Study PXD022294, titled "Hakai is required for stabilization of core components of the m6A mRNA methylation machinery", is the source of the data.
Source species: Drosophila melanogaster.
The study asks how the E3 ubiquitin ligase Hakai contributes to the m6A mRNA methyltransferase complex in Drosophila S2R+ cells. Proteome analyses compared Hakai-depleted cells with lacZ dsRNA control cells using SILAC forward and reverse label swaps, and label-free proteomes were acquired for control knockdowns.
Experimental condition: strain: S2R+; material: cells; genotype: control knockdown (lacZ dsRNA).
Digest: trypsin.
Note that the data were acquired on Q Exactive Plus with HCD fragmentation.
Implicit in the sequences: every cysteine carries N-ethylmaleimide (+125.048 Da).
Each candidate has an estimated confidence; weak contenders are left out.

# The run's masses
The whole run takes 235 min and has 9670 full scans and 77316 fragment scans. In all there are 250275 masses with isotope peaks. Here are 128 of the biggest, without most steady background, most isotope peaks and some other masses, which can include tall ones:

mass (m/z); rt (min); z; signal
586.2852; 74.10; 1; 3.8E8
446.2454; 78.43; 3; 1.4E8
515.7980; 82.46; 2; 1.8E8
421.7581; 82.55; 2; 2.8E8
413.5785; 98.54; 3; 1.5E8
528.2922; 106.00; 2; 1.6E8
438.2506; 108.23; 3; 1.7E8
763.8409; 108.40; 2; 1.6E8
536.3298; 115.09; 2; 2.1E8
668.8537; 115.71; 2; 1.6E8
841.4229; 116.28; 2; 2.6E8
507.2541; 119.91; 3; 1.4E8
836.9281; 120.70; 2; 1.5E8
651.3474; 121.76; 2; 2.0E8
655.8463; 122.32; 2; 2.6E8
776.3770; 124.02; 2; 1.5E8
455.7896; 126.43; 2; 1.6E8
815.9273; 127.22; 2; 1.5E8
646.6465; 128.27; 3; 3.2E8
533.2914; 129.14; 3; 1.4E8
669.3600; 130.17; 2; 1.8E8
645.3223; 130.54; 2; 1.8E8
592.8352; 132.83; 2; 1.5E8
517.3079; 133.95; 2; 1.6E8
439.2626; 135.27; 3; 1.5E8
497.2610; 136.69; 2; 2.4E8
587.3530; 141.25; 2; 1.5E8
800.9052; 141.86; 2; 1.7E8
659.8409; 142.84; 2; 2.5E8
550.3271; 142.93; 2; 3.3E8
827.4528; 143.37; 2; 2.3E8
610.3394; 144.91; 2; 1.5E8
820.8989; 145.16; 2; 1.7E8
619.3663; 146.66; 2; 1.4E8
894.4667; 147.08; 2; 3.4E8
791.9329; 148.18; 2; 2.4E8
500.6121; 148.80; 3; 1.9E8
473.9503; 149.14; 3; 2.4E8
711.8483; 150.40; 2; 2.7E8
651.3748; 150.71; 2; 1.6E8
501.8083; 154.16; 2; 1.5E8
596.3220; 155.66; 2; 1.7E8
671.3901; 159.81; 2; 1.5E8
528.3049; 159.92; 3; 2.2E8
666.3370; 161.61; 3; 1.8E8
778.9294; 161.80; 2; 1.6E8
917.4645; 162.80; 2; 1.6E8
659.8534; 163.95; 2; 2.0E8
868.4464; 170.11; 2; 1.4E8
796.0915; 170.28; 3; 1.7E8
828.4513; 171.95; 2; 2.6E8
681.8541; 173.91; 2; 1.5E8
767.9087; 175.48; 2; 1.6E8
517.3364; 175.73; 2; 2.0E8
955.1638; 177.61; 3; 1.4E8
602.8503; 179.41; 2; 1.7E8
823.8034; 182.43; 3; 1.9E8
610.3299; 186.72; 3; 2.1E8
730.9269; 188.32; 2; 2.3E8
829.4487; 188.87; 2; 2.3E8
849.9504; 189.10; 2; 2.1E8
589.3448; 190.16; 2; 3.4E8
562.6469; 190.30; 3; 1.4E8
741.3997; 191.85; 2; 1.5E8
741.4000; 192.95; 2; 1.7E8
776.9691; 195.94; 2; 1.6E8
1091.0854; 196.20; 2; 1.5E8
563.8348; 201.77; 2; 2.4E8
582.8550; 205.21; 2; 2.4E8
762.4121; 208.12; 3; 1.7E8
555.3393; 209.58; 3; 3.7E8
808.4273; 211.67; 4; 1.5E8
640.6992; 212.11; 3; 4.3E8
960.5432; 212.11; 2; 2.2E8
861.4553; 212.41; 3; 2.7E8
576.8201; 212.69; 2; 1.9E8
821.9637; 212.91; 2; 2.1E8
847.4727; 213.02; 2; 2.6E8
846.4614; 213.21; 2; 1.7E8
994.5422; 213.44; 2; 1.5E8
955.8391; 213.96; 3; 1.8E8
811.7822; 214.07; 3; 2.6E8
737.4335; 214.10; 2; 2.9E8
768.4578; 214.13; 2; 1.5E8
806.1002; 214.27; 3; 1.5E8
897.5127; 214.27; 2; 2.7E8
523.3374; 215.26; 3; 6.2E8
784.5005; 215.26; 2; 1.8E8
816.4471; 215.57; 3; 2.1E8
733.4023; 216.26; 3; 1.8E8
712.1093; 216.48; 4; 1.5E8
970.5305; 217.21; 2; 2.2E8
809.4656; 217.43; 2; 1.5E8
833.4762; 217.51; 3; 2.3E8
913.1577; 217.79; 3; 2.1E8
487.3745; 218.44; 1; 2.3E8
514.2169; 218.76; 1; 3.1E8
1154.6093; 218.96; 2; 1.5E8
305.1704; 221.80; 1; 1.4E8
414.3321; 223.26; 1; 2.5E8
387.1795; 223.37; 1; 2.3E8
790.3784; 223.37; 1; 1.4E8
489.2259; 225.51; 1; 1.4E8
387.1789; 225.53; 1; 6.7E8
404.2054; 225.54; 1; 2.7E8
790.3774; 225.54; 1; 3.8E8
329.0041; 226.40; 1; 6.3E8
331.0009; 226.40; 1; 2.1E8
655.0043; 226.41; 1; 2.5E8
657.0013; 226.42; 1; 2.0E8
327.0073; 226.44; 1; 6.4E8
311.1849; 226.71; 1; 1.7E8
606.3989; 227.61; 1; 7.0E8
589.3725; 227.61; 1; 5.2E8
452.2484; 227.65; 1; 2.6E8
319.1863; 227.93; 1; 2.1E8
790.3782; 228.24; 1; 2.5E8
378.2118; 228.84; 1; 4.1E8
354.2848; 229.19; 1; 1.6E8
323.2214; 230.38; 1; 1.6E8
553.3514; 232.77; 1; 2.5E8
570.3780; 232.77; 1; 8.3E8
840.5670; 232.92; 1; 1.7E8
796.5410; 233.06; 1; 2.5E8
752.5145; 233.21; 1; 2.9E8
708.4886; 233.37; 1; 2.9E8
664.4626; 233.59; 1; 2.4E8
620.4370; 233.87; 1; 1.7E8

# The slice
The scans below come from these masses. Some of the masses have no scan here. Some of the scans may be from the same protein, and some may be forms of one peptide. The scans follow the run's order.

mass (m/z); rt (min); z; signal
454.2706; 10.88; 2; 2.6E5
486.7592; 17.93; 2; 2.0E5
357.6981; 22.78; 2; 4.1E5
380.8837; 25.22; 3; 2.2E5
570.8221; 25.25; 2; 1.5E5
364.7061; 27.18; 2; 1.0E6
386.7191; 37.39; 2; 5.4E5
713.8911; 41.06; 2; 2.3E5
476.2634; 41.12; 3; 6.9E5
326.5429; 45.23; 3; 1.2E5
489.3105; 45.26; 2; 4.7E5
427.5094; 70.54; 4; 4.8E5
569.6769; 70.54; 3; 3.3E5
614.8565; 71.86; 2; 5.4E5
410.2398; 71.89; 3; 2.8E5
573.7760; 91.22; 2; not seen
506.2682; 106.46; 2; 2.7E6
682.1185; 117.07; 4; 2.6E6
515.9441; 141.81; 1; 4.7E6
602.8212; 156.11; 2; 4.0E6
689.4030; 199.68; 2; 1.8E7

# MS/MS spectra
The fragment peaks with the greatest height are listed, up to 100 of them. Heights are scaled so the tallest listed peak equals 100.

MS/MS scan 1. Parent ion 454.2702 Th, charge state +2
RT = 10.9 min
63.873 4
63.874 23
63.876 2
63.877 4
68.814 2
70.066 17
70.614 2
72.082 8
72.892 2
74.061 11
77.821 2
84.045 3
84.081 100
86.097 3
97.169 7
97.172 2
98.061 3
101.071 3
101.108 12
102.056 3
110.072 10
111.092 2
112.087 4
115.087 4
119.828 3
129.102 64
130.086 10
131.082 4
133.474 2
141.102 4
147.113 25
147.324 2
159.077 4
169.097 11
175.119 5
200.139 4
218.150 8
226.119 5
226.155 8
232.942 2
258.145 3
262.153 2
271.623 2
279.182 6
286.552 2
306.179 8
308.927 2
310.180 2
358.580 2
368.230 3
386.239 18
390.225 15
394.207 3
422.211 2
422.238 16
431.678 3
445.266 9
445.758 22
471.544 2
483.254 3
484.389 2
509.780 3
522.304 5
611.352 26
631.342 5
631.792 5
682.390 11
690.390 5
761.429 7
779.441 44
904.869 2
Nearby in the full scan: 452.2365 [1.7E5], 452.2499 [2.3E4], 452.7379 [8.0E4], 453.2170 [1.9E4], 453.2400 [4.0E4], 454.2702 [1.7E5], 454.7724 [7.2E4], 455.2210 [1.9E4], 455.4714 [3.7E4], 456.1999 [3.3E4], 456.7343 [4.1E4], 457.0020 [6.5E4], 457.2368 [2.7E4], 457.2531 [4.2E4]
Peak assignments:
| m/z | ion |
|---|---|
| 147.11 | y1 +K |
| 218.15 | y2 +A |
| 386.24 | y4 +PA |
| 611.35 | y6 +PQ |
| 306.18 | y6²⁺ |
| 682.39 | y7 +A |
| 779.44 | y8 +P |
| 390.23 | y8²⁺ |
| 226.16 | b2 +KP |
| 522.30 | b5 +APQ |
| 310.18 | b6²⁺ +P |
| 690.39 | b7 +A |
| 761.43 | b8 +A |
| 129.10 | y1-H2O |
| 130.09 | y1-NH3 |
| 200.14 | y2-H2O |
| 368.23 | y4-H2O |
| 279.18 | b3-H2O |
| 101.11 | a1 |
| 445.27 | prec-H2O²⁺ |
| 445.76 | prec-NH3²⁺ |
| 141.10 | int(PA-CO) |
| 169.10 | int(PA) |
| 226.12 | int(PQ) |
| 394.21 | int(PAPQ) |
| 70.07 | Imm-P |
| 84.05 | Imm-Q-NH3 |
| 84.08 | Imm-K-NH3 |
| 101.07 | Imm-Q |
Proposed peptide: KPAPQPAAK
Certainty: 0.99
From: LD23647p (Dmel\CG5787, Q9VK59)

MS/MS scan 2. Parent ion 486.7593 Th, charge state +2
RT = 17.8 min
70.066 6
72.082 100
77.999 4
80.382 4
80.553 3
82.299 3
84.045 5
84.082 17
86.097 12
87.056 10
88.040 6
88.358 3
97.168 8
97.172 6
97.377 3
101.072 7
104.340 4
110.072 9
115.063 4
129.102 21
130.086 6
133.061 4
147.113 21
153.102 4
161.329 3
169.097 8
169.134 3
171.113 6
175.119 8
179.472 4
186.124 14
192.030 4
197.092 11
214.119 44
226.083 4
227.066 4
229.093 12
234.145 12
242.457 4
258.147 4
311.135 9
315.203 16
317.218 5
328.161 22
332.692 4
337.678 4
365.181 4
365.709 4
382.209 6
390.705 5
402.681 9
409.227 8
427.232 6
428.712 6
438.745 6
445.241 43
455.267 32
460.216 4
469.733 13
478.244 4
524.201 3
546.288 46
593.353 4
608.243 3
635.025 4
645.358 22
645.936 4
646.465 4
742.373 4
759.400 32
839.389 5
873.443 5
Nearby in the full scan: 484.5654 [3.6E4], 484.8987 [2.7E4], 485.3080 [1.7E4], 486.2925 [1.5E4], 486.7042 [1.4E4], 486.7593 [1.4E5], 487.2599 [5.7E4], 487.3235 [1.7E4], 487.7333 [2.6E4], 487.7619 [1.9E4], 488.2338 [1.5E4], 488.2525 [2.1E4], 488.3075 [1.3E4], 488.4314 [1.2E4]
Peak assignments:
| m/z | ion |
|---|---|
| 147.11 | y1 +K |
| 234.15 | y2 +S |
| 445.24 | y4 +PN |
| 546.29 | y5 +T |
| 645.36 | y6 +V |
| 759.40 | y7 +N |
| 873.44 | y8 +N |
| 214.12 | b2 +VN |
| 328.16 | b3 +N |
| 427.23 | b4 +V |
| 129.10 | y1-H2O |
| 130.09 | y1-NH3 |
| 742.37 | y7-NH3 |
| 428.71 | y8-NH3²⁺ |
| 197.09 | b2-NH3 |
| 311.14 | b3-NH3 |
| 186.12 | a2 |
| 478.24 | prec-NH3²⁺ |
| 229.09 | int(NN) |
| 70.07 | Imm-P |
| 72.08 | Imm-V |
| 84.08 | Imm-K-NH3 |
| 87.06 | Imm-N |
Proposed peptide: VNNVTPNSK
Certainty: 0.99
From: LD23647p (Dmel\CG5787, Q9VK59)

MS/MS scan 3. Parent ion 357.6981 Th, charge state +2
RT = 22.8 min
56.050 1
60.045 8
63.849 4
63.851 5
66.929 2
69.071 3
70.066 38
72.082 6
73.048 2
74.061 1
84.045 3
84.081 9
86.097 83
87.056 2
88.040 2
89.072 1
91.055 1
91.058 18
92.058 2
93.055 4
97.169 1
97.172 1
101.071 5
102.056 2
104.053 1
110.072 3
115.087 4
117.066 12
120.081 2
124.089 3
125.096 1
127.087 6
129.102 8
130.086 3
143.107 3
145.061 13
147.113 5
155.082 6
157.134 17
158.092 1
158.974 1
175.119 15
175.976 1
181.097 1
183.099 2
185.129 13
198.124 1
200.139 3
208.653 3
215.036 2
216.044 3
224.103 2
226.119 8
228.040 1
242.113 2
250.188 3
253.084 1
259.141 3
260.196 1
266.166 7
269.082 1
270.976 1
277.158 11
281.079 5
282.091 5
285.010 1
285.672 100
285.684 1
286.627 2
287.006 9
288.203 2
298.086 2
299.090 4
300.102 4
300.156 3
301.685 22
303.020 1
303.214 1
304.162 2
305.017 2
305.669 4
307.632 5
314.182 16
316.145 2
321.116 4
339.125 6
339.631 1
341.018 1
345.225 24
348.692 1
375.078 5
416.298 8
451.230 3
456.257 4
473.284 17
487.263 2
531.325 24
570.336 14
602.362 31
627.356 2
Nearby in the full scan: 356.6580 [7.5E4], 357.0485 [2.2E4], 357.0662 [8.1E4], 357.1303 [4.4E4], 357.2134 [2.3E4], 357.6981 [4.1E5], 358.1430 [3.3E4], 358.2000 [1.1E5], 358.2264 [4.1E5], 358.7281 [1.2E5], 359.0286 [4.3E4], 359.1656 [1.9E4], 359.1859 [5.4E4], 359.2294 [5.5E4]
Peak assignments:
| m/z | ion |
|---|---|
| 175.12 | y1 +R |
| 288.20 | y2 +L |
| 345.23 | y3 +G |
| 473.28 | y4 +Q |
| 570.34 | y5 +P |
| 285.67 | y5²⁺ |
| 627.36 | y6 +G |
| 314.18 | y6²⁺ |
| 145.06 | b2 +SG |
| 242.11 | b3 +P |
| 158.09 | y1-NH3 |
| 456.26 | y4-NH3 |
| 277.16 | y5-NH3²⁺ |
| 305.67 | y6-NH3²⁺ |
| 224.10 | b3-H2O |
| 60.05 | a1 |
| 117.07 | a2 |
| 348.69 | prec-H2O²⁺ |
| 127.09 | int(GP-CO) |
| 155.08 | int(GP) |
| 198.12 | int(PQ-CO) |
| 226.12 | int(PQ) |
| 70.07 | Imm-P |
| 84.05 | Imm-Q-NH3 |
| 86.10 | Imm-L/I |
| 101.07 | Imm-Q |
Proposed peptide: SGPQGLR
Certainty: 0.99
From: LD23647p (Dmel\CG5787, Q9VK59)

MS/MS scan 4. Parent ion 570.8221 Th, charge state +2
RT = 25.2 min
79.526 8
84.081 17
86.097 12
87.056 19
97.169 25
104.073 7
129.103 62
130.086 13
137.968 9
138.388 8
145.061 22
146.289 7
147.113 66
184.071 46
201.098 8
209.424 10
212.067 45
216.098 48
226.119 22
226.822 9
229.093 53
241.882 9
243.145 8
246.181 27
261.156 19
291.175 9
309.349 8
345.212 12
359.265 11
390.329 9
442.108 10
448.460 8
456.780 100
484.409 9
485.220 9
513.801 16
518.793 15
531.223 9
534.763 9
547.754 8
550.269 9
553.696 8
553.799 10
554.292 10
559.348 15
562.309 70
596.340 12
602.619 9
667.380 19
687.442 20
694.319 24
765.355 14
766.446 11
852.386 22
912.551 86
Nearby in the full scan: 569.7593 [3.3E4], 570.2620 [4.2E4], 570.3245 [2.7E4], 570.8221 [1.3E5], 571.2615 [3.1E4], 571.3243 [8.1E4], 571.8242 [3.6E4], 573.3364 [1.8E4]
Peak assignments:
| m/z | ion |
|---|---|
| 147.11 | y1 +K |
| 246.18 | y2 +V |
| 359.27 | y3 +I |
| 559.35 | y5 +AE |
| 687.44 | y6 +K |
| 912.55 | y8 +PQ |
| 456.78 | y8²⁺ |
| 513.80 | y9²⁺ +N |
| 229.09 | b2 +NN |
| 129.10 | y1-H2O |
| 130.09 | y1-NH3 |
| 212.07 | b2-NH3 |
| 765.36 | b7-NH3 |
| 87.06 | a1 |
| 201.10 | a2 |
| 562.31 | prec-NH3²⁺ |
| 226.12 | int(PQ) |
| 554.29 | int(PQKAE) |
| 667.38 | int(PQKAEI) |
| 84.08 | Imm-K-NH3 |
| 86.10 | Imm-L/I |
Proposed peptide: NNPQKAEIVK
Certainty: 0.99
From: LD23647p (Dmel\CG5787, Q9VK59)

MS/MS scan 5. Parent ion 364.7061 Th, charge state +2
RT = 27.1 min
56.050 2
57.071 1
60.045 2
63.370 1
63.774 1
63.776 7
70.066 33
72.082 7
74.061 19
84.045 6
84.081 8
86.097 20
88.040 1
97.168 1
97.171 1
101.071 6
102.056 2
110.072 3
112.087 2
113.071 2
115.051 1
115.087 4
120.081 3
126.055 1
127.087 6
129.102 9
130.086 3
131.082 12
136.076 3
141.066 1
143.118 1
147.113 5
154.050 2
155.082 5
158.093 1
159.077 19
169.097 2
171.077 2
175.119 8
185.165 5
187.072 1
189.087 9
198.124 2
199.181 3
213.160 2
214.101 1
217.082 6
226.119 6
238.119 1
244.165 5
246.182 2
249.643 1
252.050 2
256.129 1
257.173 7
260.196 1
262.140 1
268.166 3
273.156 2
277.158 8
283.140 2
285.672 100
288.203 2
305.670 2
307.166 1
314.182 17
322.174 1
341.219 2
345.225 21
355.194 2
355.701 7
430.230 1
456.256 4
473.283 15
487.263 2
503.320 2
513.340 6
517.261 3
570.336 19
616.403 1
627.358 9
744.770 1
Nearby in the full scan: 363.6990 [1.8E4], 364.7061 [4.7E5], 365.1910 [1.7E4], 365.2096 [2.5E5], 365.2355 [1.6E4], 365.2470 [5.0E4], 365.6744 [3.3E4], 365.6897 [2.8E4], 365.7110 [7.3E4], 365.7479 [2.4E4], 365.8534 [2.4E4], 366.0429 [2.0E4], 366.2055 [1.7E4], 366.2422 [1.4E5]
Peak assignments:
| m/z | ion |
|---|---|
| 175.12 | y1 +R |
| 288.20 | y2 +L |
| 345.23 | y3 +G |
| 473.28 | y4 +Q |
| 570.34 | y5 +P |
| 285.67 | y5²⁺ |
| 627.36 | y6 +G |
| 314.18 | y6²⁺ |
| 159.08 | b2 +TG |
| 256.13 | b3 +P |
| 158.09 | y1-NH3 |
| 456.26 | y4-NH3 |
| 277.16 | y5-NH3²⁺ |
| 305.67 | y6-NH3²⁺ |
| 141.07 | b2-H2O |
| 238.12 | b3-H2O |
| 74.06 | a1 |
| 131.08 | a2 |
| 355.70 | prec-H2O²⁺ |
| 127.09 | int(GP-CO) |
| 155.08 | int(GP) |
| 198.12 | int(PQ-CO) |
| 226.12 | int(PQ) |
| 283.14 | int(GPQ) |
| 70.07 | Imm-P |
| 84.05 | Imm-Q-NH3 |
| 86.10 | Imm-L/I |
| 101.07 | Imm-Q |
| 112.09 | Imm-R-NH3 |
Proposed peptide: TGPQGLR
Certainty: 0.99
From: LD23647p (Dmel\CG5787, Q9VK59)

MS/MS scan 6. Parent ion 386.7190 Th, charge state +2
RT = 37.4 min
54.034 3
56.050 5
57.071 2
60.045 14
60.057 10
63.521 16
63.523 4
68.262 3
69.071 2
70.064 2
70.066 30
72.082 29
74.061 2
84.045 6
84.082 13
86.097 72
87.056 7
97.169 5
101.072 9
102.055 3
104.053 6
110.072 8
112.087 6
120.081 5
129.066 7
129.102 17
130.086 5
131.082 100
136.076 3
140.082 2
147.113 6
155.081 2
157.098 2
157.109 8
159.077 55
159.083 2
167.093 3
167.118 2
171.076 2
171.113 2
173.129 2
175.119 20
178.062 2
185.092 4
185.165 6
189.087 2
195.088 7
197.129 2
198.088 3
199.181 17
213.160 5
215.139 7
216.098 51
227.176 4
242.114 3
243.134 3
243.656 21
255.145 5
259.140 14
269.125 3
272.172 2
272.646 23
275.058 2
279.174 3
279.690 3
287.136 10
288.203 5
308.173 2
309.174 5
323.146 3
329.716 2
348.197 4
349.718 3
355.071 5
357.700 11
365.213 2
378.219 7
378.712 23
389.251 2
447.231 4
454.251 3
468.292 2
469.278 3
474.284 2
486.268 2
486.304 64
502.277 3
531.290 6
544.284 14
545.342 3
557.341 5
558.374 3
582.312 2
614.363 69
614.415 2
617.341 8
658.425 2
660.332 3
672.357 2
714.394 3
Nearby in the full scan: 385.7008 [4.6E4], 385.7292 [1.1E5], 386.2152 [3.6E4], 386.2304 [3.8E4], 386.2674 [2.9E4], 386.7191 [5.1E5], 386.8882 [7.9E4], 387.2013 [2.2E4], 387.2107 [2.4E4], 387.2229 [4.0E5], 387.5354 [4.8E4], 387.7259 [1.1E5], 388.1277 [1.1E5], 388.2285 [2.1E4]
Peak assignments:
| m/z | ion |
|---|---|
| 175.12 | y1 +R |
| 288.20 | y2 +L |
| 389.25 | y3 +T |
| 486.30 | y4 +P |
| 243.66 | y4²⁺ |
| 557.34 | y5 +A |
| 279.17 | y5²⁺ |
| 614.36 | y6 +G |
| 159.08 | b2 +SA |
| 216.10 | b3 +G |
| 287.14 | b4 +A |
| 157.11 | y1-H2O |
| 468.29 | y4-H2O |
| 469.28 | y4-NH3 |
| 198.09 | b3-H2O |
| 269.13 | b4-H2O |
| 60.05 | a1 |
| 131.08 | a2 |
| 259.14 | a4 |
| 101.07 | int(AG-CO) |
| 129.07 | int(AG) |
| 197.13 | int(TL-H2O) |
| 215.14 | int(TL) |
| 70.07 | Imm-P |
| 74.06 | Imm-T |
| 86.10 | Imm-L/I |
| 112.09 | Imm-R-NH3 |
Proposed peptide: SAGAPTLR
Certainty: 0.99
From: LD23647p (Dmel\CG5787, Q9VK59)

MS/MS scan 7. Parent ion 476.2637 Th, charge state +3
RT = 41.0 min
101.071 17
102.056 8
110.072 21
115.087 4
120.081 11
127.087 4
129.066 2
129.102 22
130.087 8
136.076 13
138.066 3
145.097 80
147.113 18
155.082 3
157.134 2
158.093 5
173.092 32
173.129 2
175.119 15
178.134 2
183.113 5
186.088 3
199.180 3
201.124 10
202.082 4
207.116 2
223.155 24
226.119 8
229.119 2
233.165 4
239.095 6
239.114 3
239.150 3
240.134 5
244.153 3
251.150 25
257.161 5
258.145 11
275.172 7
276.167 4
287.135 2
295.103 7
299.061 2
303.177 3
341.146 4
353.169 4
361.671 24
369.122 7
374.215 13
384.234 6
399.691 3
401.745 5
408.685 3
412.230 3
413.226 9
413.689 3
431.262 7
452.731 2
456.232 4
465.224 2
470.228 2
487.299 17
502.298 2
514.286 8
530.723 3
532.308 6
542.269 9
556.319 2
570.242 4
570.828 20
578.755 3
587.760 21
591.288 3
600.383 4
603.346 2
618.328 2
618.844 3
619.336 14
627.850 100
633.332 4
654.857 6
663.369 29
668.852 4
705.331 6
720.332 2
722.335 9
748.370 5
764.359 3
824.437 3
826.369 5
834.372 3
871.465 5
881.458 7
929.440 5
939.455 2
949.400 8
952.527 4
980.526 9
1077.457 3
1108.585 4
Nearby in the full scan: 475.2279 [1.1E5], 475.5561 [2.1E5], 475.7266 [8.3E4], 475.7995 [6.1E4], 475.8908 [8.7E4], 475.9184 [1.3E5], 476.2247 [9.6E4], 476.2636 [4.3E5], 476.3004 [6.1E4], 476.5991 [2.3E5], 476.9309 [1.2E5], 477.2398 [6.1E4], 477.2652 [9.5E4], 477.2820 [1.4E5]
Peak assignments:
| m/z | ion |
|---|---|
| 147.11 | y1 +K |
| 275.17 | y2 +Q |
| 431.26 | y4 +GV |
| 532.31 | y5 +T |
| 603.35 | y6 +A |
| 871.47 | y9 +PGN |
| 514.29 | y10²⁺ +R |
| 570.83 | y11²⁺ +L |
| 627.85 | y12²⁺ +N |
| 663.37 | y13²⁺ +A |
| 173.09 | b2 +TA |
| 287.14 | b3 +N |
| 556.32 | b5 +LR |
| 824.44 | b8 +PGN |
| 129.10 | y1-H2O |
| 130.09 | y1-NH3 |
| 257.16 | y2-H2O |
| 258.15 | y2-NH3 |
| 618.84 | y12-H2O²⁺ |
| 619.34 | y12-NH3²⁺ |
| 654.86 | y13-NH3²⁺ |
| 155.08 | b2-H2O |
| 145.10 | a2 |
| 158.09 | int(AN-CO) |
| 186.09 | int(AN) |
| 384.23 | int(NLR) |
| 101.07 | Imm-Q |
Proposed peptide: TANLRPGNATGVQK
Certainty: 0.99
From: LD23647p (Dmel\CG5787, Q9VK59)
Likely interfering peptide: SSEHKDAALLAQR (3+, m/z 475.92): y1 175.12, y2 303.18, y3 374.22, y4 487.30, y5 600.38, b8 826.37, b9 939.46

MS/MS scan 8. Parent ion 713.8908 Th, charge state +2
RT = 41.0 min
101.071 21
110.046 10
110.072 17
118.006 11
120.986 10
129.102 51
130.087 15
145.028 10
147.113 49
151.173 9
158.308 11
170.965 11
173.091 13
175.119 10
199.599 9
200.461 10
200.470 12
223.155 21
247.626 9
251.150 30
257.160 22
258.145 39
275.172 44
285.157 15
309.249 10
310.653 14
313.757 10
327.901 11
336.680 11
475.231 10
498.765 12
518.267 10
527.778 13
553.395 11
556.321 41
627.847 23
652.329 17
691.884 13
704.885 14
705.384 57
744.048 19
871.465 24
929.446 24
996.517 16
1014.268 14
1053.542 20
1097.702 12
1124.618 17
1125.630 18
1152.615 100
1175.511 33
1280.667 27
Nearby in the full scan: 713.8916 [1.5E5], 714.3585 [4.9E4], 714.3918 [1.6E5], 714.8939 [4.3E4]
The same neutral mass as scan 7, at another charge and at about the same time. The peaks in common include that scan's b2, b5, y1, y2, y9 and y12²⁺.
Peak assignments:
| m/z | ion |
|---|---|
| 147.11 | y1 +K |
| 275.17 | y2 +Q |
| 871.47 | y9 |
| 627.85 | y12²⁺ +NLR |
| 173.09 | b2 +TA |
| 556.32 | b5 +NLR |
| 996.52 | b10 |
| 498.77 | b10²⁺ |
| 1053.54 | b11 +G |
| 1152.62 | b12 +V |
| 1280.67 | b13 +Q |
| 129.10 | y1-H2O |
| 130.09 | y1-NH3 |
| 257.16 | y2-H2O |
| 258.15 | y2-NH3 |
| 518.27 | b11-H2O²⁺ |
| 1124.62 | a12 |
| 704.89 | prec-H2O²⁺ |
| 705.38 | prec-NH3²⁺ |
| 285.16 | int(GVQ) |
| 101.07 | Imm-Q |
| 1125.63 | a12 M+1 |
Proposed peptide: TANLRPGNATGVQK
Certainty: 0.90
From: LD23647p (Dmel\CG5787, Q9VK59)

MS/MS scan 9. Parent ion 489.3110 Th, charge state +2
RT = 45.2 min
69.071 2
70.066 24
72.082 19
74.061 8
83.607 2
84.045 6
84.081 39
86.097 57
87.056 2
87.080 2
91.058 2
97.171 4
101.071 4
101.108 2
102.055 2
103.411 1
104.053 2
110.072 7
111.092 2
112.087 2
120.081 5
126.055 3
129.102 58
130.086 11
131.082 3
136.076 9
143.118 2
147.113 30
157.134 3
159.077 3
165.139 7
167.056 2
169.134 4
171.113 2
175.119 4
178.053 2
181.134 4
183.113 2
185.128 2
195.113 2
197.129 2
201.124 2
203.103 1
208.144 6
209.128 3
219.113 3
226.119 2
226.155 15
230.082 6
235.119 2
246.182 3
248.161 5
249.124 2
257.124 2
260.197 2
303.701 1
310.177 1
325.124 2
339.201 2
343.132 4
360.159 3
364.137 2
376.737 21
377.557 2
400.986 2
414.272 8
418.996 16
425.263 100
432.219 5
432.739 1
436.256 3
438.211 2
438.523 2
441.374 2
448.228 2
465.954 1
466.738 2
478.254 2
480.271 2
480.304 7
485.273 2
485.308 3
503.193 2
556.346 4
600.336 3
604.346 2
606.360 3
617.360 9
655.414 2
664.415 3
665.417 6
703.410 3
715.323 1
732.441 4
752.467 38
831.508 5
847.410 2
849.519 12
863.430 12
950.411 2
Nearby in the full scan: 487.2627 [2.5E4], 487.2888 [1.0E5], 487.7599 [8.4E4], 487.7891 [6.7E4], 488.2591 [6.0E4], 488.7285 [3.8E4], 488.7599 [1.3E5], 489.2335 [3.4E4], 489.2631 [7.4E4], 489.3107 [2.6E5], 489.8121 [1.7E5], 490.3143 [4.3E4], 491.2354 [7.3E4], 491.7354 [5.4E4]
Peak assignments:
| m/z | ion |
|---|---|
| 147.11 | y1 +K |
| 246.18 | y2 +V |
| 414.27 | y4 +PA |
| 485.31 | y5 +A |
| 556.35 | y6 +A |
| 655.41 | y7 +V |
| 752.47 | y8 +P |
| 376.74 | y8²⁺ |
| 849.52 | y9 +P |
| 425.26 | y9²⁺ |
| 226.16 | b2 +KP |
| 732.44 | b8 |
| 831.51 | b9 +V |
| 129.10 | y1-H2O |
| 130.09 | y1-NH3 |
| 208.14 | b2-H2O |
| 209.13 | b2-NH3 |
| 101.11 | a1 |
| 480.30 | prec-H2O²⁺ |
| 143.12 | int(VA-CO) |
| 169.13 | int(PV-CO) |
| 171.11 | int(VA) |
| 195.11 | int(PP) |
| 197.13 | int(PV) |
| 339.20 | int(PVAA) |
| 436.26 | int(PPVAA) |
| 70.07 | Imm-P |
| 72.08 | Imm-V |
| 84.08 | Imm-K-NH3 |
Proposed peptide: KPPVAAPAVK
Certainty: 0.99
From: LD23647p (Dmel\CG5787, Q9VK59)

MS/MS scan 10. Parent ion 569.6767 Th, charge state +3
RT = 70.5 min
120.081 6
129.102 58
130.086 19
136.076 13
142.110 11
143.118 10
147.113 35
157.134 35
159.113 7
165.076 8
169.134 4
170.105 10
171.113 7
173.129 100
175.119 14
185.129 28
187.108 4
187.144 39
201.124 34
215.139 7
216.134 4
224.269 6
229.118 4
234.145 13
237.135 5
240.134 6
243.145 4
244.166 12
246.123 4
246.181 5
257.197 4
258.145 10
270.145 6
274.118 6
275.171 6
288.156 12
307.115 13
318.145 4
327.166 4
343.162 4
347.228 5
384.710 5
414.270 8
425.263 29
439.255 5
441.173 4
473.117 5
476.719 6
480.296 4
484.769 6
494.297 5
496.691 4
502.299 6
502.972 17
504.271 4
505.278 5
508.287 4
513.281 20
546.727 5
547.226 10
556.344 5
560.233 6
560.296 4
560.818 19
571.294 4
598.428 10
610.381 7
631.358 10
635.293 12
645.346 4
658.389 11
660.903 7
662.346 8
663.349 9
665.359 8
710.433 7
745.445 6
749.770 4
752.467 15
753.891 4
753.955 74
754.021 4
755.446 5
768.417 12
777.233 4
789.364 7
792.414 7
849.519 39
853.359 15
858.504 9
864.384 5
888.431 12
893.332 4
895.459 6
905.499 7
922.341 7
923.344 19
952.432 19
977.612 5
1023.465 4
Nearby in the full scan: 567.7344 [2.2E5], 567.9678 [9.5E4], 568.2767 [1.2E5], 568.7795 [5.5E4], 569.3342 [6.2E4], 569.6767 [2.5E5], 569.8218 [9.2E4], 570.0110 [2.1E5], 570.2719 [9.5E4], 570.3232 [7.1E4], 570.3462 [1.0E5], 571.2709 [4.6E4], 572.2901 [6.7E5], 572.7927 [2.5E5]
Relative to scan 9, this peptide measures about 729.40 Da heavier. Shared peaks include scan 9's y1, y2, y4, y6, y8, y9 and y9²⁺.
Peak assignments:
| m/z | ion |
|---|---|
| 147.11 | y1 +K |
| 246.18 | y2 +V |
| 159.11 | y3²⁺ +A |
| 414.27 | y4 +P |
| 556.34 | y6 +AA |
| 752.47 | y8 +PV |
| 849.52 | y9 +P |
| 425.26 | y9²⁺ |
| 977.61 | y10 +K |
| 610.38 | y12²⁺ +NK |
| 660.90 | y13²⁺ +T |
| 710.43 | y14²⁺ +V |
| 753.96 | y15²⁺ +S |
| 502.97 | y15³⁺ |
| 201.12 | b2 +TV |
| 288.16 | b3 +S |
| 858.50 | b8 |
| 129.10 | y1-H2O |
| 130.09 | y1-NH3 |
| 745.45 | y15-NH3²⁺ |
| 270.15 | b3-H2O |
| 173.13 | a2 |
| 240.13 | int(AAP) |
Proposed peptide: TVSVTNKKPPVAAPAVK
Certainty: 0.99
From: LD23647p (Dmel\CG5787, Q9VK59)

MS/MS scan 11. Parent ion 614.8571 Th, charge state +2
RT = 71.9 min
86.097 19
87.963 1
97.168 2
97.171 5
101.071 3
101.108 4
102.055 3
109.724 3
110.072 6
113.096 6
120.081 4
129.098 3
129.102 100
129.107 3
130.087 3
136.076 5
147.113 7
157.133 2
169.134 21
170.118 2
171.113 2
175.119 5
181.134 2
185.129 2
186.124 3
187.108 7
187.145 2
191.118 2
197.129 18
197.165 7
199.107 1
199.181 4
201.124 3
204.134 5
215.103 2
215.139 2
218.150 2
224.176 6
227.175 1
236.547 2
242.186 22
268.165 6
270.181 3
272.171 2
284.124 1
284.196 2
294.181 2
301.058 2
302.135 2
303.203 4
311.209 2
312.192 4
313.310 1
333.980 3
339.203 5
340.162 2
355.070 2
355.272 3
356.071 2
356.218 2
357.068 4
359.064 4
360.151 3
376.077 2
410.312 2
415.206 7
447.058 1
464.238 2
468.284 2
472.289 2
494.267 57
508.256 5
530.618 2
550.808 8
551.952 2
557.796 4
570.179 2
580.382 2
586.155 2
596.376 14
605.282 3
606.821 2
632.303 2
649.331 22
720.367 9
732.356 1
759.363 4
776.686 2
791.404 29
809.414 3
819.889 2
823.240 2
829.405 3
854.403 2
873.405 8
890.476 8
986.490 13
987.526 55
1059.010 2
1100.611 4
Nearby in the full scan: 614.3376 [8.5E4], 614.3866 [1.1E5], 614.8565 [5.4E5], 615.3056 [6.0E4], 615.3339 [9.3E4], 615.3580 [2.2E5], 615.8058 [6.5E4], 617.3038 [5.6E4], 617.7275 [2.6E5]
Peak assignments:
| m/z | ion |
|---|---|
| 147.11 | y1 +K |
| 649.33 | y5 |
| 720.37 | y6 +A |
| 791.40 | y7 +A |
| 890.48 | y8 +V |
| 987.53 | y9 +P |
| 494.27 | y9²⁺ |
| 1100.61 | y10 +L |
| 550.81 | y10²⁺ |
| 242.19 | b2 +KL |
| 580.38 | b6 |
| 129.10 | y1-H2O |
| 130.09 | y1-NH3 |
| 632.30 | y5-NH3 |
| 224.18 | b2-H2O |
| 101.11 | a1 |
| 169.13 | int(PV-CO) |
| 171.11 | int(VA) |
| 197.13 | int(PV) |
| 268.17 | int(PVA) |
| 339.20 | int(PVAA) |
| 340.16 | int(PNQ) |
| 86.10 | Imm-L/I |
| 101.07 | Imm-Q |
| 136.08 | Imm-Y |
Proposed peptide: KLPVAAPNQYK
Certainty: 0.99
From: LD23647p (Dmel\CG5787, Q9VK59)

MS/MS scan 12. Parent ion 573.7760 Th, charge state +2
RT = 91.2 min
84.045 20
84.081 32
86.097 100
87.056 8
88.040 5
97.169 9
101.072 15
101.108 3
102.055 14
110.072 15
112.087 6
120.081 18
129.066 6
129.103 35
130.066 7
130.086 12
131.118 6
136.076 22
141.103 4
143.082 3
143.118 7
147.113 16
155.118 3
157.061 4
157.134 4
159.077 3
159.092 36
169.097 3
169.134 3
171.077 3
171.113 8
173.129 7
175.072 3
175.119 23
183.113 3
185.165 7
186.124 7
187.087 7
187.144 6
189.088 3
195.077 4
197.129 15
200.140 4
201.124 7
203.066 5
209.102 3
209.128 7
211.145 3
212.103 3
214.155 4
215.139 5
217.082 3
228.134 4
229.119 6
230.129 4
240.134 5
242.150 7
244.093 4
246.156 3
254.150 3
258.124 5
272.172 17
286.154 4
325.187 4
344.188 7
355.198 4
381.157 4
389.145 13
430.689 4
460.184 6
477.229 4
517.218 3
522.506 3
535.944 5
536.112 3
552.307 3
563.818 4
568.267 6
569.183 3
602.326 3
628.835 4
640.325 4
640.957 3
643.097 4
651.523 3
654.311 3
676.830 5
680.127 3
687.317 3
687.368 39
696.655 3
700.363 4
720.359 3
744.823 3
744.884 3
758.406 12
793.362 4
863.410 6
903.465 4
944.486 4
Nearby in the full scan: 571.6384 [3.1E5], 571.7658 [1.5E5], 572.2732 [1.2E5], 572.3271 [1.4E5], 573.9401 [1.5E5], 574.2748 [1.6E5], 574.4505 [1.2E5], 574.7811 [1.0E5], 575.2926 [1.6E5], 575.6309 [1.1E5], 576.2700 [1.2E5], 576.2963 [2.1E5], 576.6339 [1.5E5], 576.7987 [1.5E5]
Peak assignments:
| m/z | ion |
|---|---|
| 147.11 | y1 +K |
| 477.23 | y4 +NES |
| 687.37 | y6 +PL |
| 344.19 | y6²⁺ |
| 758.41 | y7 +A |
| 944.49 | y8 +W |
| 203.07 | b2 +SD |
| 389.15 | b3 +W |
| 460.18 | b4 +A |
| 129.10 | y1-H2O |
| 130.09 | y1-NH3 |
| 175.07 | a2 |
| 325.19 | int(PLN) |
| 84.05 | Imm-E-H2O |
| 84.08 | Imm-K-NH3 |
| 86.10 | Imm-L/I |
| 87.06 | Imm-N |
| 88.04 | Imm-D |
| 101.11 | Imm-K |
| 102.06 | Imm-E |
| 159.09 | Imm-W |
Proposed peptide: SDWAPLNESK
Certainty: 0.99
From: LD23647p (Dmel\CG5787, Q9VK59)

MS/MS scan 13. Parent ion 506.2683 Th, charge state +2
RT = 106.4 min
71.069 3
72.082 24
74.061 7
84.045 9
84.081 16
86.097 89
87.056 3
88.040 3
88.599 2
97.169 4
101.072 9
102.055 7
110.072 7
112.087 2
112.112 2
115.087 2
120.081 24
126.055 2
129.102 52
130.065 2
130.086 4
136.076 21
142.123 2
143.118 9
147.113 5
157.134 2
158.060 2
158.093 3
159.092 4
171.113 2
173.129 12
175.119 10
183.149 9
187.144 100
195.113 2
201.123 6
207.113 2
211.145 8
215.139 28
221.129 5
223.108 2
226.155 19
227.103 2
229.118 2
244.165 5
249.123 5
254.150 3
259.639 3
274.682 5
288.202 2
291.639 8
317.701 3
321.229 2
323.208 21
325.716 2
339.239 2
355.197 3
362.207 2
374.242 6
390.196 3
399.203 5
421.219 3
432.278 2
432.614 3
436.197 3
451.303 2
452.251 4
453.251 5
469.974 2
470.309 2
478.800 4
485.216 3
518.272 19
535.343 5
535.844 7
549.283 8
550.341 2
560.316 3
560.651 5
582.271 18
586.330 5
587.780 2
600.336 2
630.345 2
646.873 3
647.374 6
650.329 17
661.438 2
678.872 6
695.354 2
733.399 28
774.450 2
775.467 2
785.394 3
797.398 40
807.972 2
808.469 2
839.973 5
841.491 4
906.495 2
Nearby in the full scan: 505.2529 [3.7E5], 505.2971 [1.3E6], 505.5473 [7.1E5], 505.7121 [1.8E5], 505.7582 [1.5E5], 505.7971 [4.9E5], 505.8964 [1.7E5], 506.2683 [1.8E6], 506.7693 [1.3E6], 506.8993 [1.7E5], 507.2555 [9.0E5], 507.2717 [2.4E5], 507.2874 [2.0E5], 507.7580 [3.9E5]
Peak assignments:
| m/z | ion |
|---|---|
| 175.12 | y1 +R |
| 436.20 | y3 +M(ox)N |
| 549.28 | y4 +L |
| 650.33 | y5 +T |
| 797.40 | y6 +F |
| 399.20 | y6²⁺ |
| 215.14 | b2 +TI |
| 362.21 | b3 +F |
| 158.09 | y1-NH3 |
| 586.33 | y5-CH4SO |
| 733.40 | y6-CH4SO |
| 390.20 | y6-H2O²⁺ |
| 74.06 | a1 |
| 187.14 | a2 |
| 221.13 | int(FT-CO) |
| 249.12 | int(FT) |
| 86.10 | Imm-L/I |
| 87.06 | Imm-N |
| 112.09 | Imm-R-NH3 |
| 120.08 | Imm-F |
Proposed peptide: TIFTLM(ox)NR
Certainty: 0.99
From: LD23647p (Dmel\CG5787, Q9VK59)
Likely interfering peptide: LPKPPKPPEKPILPYM(ox)R (4+, m/z 505.05): b2 211.15, b3 339.24, y3 485.22, y4 582.27, b6 661.44, y5 695.35

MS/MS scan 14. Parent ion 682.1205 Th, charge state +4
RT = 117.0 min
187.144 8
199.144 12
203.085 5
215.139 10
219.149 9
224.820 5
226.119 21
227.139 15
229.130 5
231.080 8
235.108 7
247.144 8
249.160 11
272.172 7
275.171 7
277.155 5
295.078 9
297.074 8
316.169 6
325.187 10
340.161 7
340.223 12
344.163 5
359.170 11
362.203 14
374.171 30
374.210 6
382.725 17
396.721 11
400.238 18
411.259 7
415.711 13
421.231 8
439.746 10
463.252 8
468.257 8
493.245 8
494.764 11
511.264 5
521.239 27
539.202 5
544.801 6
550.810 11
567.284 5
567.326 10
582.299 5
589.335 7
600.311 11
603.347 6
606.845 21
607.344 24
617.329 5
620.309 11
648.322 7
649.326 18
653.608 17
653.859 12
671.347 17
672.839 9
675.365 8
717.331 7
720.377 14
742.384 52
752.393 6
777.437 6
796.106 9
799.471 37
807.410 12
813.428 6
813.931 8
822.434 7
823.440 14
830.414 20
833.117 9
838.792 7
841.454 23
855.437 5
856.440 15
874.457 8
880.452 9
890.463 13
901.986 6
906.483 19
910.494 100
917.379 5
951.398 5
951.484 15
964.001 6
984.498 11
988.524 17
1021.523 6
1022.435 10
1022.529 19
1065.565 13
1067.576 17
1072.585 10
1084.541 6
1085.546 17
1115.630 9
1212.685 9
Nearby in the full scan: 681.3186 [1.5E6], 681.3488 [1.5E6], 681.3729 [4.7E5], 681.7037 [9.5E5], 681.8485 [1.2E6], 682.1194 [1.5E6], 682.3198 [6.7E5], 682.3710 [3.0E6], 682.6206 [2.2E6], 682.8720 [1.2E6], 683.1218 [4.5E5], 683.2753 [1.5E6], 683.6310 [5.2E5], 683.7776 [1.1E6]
Peak assignments:
| m/z | ion |
|---|---|
| 275.17 | y2 +QK |
| 362.20 | y3 +S |
| 603.35 | y5 +QI |
| 799.47 | y7 +PV |
| 400.24 | y7²⁺ |
| 550.81 | y10²⁺ +PGF |
| 910.49 | y17²⁺ |
| 1072.59 | y21²⁺ |
| 796.11 | y24³⁺ +GGK |
| 838.79 | y25³⁺ +Q |
| 653.61 | y26⁴⁺ +P |
| 340.16 | b4 |
| 582.30 | b7 +GGK |
| 807.41 | b10 +PAG |
| 906.48 | b11 +V |
| 813.43 | b18²⁺ |
| 890.46 | b20²⁺ +PG |
| 964.00 | b21²⁺ +F |
| 901.99 | y17-NH3²⁺ |
| 226.12 | int(PAG) |
| 325.19 | int(PVQ) |
| 468.26 | int(PQGGK) |
| 653.86 | y26⁴⁺ M+1 |
| 813.93 | b18²⁺ M+1 |
Proposed peptide: GGPQGGKPAGVPSRPPNAPGFPVQISQK
Certainty: 0.90
From: LD23647p (Dmel\CG5787, Q9VK59)

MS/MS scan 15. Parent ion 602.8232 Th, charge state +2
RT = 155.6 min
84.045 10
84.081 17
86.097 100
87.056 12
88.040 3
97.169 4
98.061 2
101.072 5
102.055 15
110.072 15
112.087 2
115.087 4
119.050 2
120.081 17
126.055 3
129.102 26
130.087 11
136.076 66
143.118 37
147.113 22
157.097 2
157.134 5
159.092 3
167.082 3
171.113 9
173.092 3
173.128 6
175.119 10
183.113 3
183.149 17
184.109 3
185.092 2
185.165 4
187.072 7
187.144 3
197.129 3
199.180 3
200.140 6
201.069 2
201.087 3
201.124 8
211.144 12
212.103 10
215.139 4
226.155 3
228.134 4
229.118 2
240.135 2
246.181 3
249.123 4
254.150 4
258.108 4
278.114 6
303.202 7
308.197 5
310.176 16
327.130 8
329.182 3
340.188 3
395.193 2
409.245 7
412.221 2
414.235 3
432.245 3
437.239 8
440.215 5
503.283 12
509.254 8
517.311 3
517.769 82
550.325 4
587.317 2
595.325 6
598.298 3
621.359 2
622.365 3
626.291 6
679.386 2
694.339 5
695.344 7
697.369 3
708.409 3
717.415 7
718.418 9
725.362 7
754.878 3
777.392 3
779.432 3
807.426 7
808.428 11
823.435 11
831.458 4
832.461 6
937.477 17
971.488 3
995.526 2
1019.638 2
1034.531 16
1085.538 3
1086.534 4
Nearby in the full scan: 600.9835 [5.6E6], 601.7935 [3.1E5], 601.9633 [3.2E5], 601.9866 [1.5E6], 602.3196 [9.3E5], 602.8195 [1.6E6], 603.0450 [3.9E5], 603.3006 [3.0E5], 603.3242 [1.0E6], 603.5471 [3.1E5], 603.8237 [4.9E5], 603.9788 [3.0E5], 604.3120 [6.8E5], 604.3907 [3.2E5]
Peak assignments:
| m/z | ion |
|---|---|
| 147.11 | y1 +K |
| 310.18 | y2 +Y |
| 409.25 | y3 +V |
| 595.33 | y4 +W |
| 708.41 | y5 +L |
| 823.44 | y6 +D |
| 412.22 | y6²⁺ |
| 937.48 | y7 +N |
| 1034.53 | y8 +P |
| 517.77 | y8²⁺ |
| 171.11 | b2 +GI |
| 129.10 | y1-H2O |
| 130.09 | y1-NH3 |
| 509.25 | y8-NH3²⁺ |
| 143.12 | a2 |
| 183.15 | int(IP-CO) |
| 184.11 | int(PN-CO) |
| 201.12 | int(DL-CO) |
| 211.14 | int(IP) |
| 212.10 | int(PN) |
| 229.12 | int(DL) |
| 327.13 | int(PND) |
| 440.22 | int(IPND) |
| 626.29 | int(PNDLW) |
| 725.36 | int(PNDLWV) |
| 84.08 | Imm-K-NH3 |
| 86.10 | Imm-L/I |
| 87.06 | Imm-N |
| 88.04 | Imm-D |
| 136.08 | Imm-Y |
| 159.09 | Imm-W |
Proposed peptide: GIPNDLWVYK
Certainty: 0.99
From: LD23647p (Dmel\CG5787, Q9VK59)

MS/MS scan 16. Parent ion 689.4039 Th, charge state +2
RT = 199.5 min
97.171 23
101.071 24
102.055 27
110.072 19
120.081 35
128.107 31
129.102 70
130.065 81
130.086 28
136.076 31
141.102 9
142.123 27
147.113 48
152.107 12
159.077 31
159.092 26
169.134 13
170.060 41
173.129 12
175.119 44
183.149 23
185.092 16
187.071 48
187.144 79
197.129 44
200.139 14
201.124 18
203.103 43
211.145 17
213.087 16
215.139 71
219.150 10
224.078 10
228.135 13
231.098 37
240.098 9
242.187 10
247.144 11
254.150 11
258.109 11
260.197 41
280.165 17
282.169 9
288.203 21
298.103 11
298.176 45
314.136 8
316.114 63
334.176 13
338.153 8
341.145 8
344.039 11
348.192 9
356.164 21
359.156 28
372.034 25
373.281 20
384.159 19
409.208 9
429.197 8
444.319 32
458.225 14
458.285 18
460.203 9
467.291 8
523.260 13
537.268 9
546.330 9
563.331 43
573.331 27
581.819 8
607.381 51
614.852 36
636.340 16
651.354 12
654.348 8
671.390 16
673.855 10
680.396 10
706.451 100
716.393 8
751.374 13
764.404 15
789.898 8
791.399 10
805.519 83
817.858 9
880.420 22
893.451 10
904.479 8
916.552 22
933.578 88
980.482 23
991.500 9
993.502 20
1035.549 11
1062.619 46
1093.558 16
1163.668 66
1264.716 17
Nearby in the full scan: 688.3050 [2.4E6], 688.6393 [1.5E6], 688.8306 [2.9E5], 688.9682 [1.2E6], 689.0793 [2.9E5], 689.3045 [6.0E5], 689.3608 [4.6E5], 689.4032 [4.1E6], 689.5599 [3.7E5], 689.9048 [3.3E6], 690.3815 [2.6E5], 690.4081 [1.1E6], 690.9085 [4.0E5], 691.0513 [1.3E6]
Peak assignments:
| m/z | ion |
|---|---|
| 147.11 | y1 +K |
| 260.20 | y2 +I |
| 373.28 | y3 +I |
| 444.32 | y4 +A |
| 607.38 | y5 +Y |
| 706.45 | y6 +V |
| 805.52 | y7 +V |
| 933.58 | y8 +Q |
| 467.29 | y8²⁺ |
| 1062.62 | y9 +E |
| 1163.67 | y10 +T |
| 1264.72 | y11 +T |
| 215.14 | b2 +LT |
| 129.10 | y1-H2O |
| 130.09 | y1-NH3 |
| 242.19 | y2-H2O |
| 916.55 | y8-NH3 |
| 573.33 | y10-H2O²⁺ |
| 197.13 | b2-H2O |
| 298.18 | b3-H2O |
| 654.35 | b6-H2O |
| 187.14 | a2 |
| 680.40 | prec-H2O²⁺ |
| 334.18 | int(VYA) |
| 341.15 | int(TEQ-H2O) |
| 348.19 | int(YAI) |
| 359.16 | int(TEQ) |
| 458.23 | int(TEQV) |
| 460.20 | int(TTEQ) |
| 101.07 | Imm-Q |
| 102.06 | Imm-E |
| 136.08 | Imm-Y |
Proposed peptide: LTTEQVVYAIIK
Certainty: 0.99
From: LD23647p (Dmel\CG5787, Q9VK59)

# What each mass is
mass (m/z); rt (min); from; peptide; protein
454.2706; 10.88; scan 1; KPAPQPAAK; LD23647p (Q9VK59)
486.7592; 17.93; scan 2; VNNVTPNSK; LD23647p (Q9VK59)
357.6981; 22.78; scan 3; SGPQGLR; LD23647p (Q9VK59)
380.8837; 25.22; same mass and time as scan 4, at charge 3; NNPQKAEIVK; LD23647p (Q9VK59)
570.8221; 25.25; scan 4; NNPQKAEIVK; LD23647p (Q9VK59)
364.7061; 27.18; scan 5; TGPQGLR; LD23647p (Q9VK59)
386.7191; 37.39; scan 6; SAGAPTLR; LD23647p (Q9VK59)
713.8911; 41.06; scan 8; TANLRPGNATGVQK; LD23647p (Q9VK59)
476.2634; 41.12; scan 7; TANLRPGNATGVQK; LD23647p (Q9VK59)
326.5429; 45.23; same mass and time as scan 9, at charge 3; KPPVAAPAVK; LD23647p (Q9VK59)
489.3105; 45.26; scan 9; KPPVAAPAVK; LD23647p (Q9VK59)
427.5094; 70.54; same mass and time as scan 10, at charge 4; TVSVTNKKPPVAAPAVK; LD23647p (Q9VK59)
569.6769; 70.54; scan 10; TVSVTNKKPPVAAPAVK; LD23647p (Q9VK59)
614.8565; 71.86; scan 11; KLPVAAPNQYK; LD23647p (Q9VK59)
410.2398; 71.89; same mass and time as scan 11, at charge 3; KLPVAAPNQYK; LD23647p (Q9VK59)
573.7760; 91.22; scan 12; SDWAPLNESK; LD23647p (Q9VK59)
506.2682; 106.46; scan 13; TIFTLM(ox)NR; LD23647p (Q9VK59)
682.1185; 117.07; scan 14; GGPQGGKPAGVPSRPPNAPGFPVQISQK; LD23647p (Q9VK59)
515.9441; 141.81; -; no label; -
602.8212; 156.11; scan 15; GIPNDLWVYK; LD23647p (Q9VK59)
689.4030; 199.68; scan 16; LTTEQVVYAIIK; LD23647p (Q9VK59)

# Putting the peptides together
- Scans 1, 2, 3, 4, 5, 6, 7, 8, 9, 10, 11, 12, 13, 14, 15 and 16: 15 peptides of LD23647p (Dmel\CG5787, Q9VK59). These scans cover residues 474-482, 489-506, 510-560, 568-574, 589-595, 624-651, 763-772, 814-825, 844-851 and 871-880 of its 950 residues.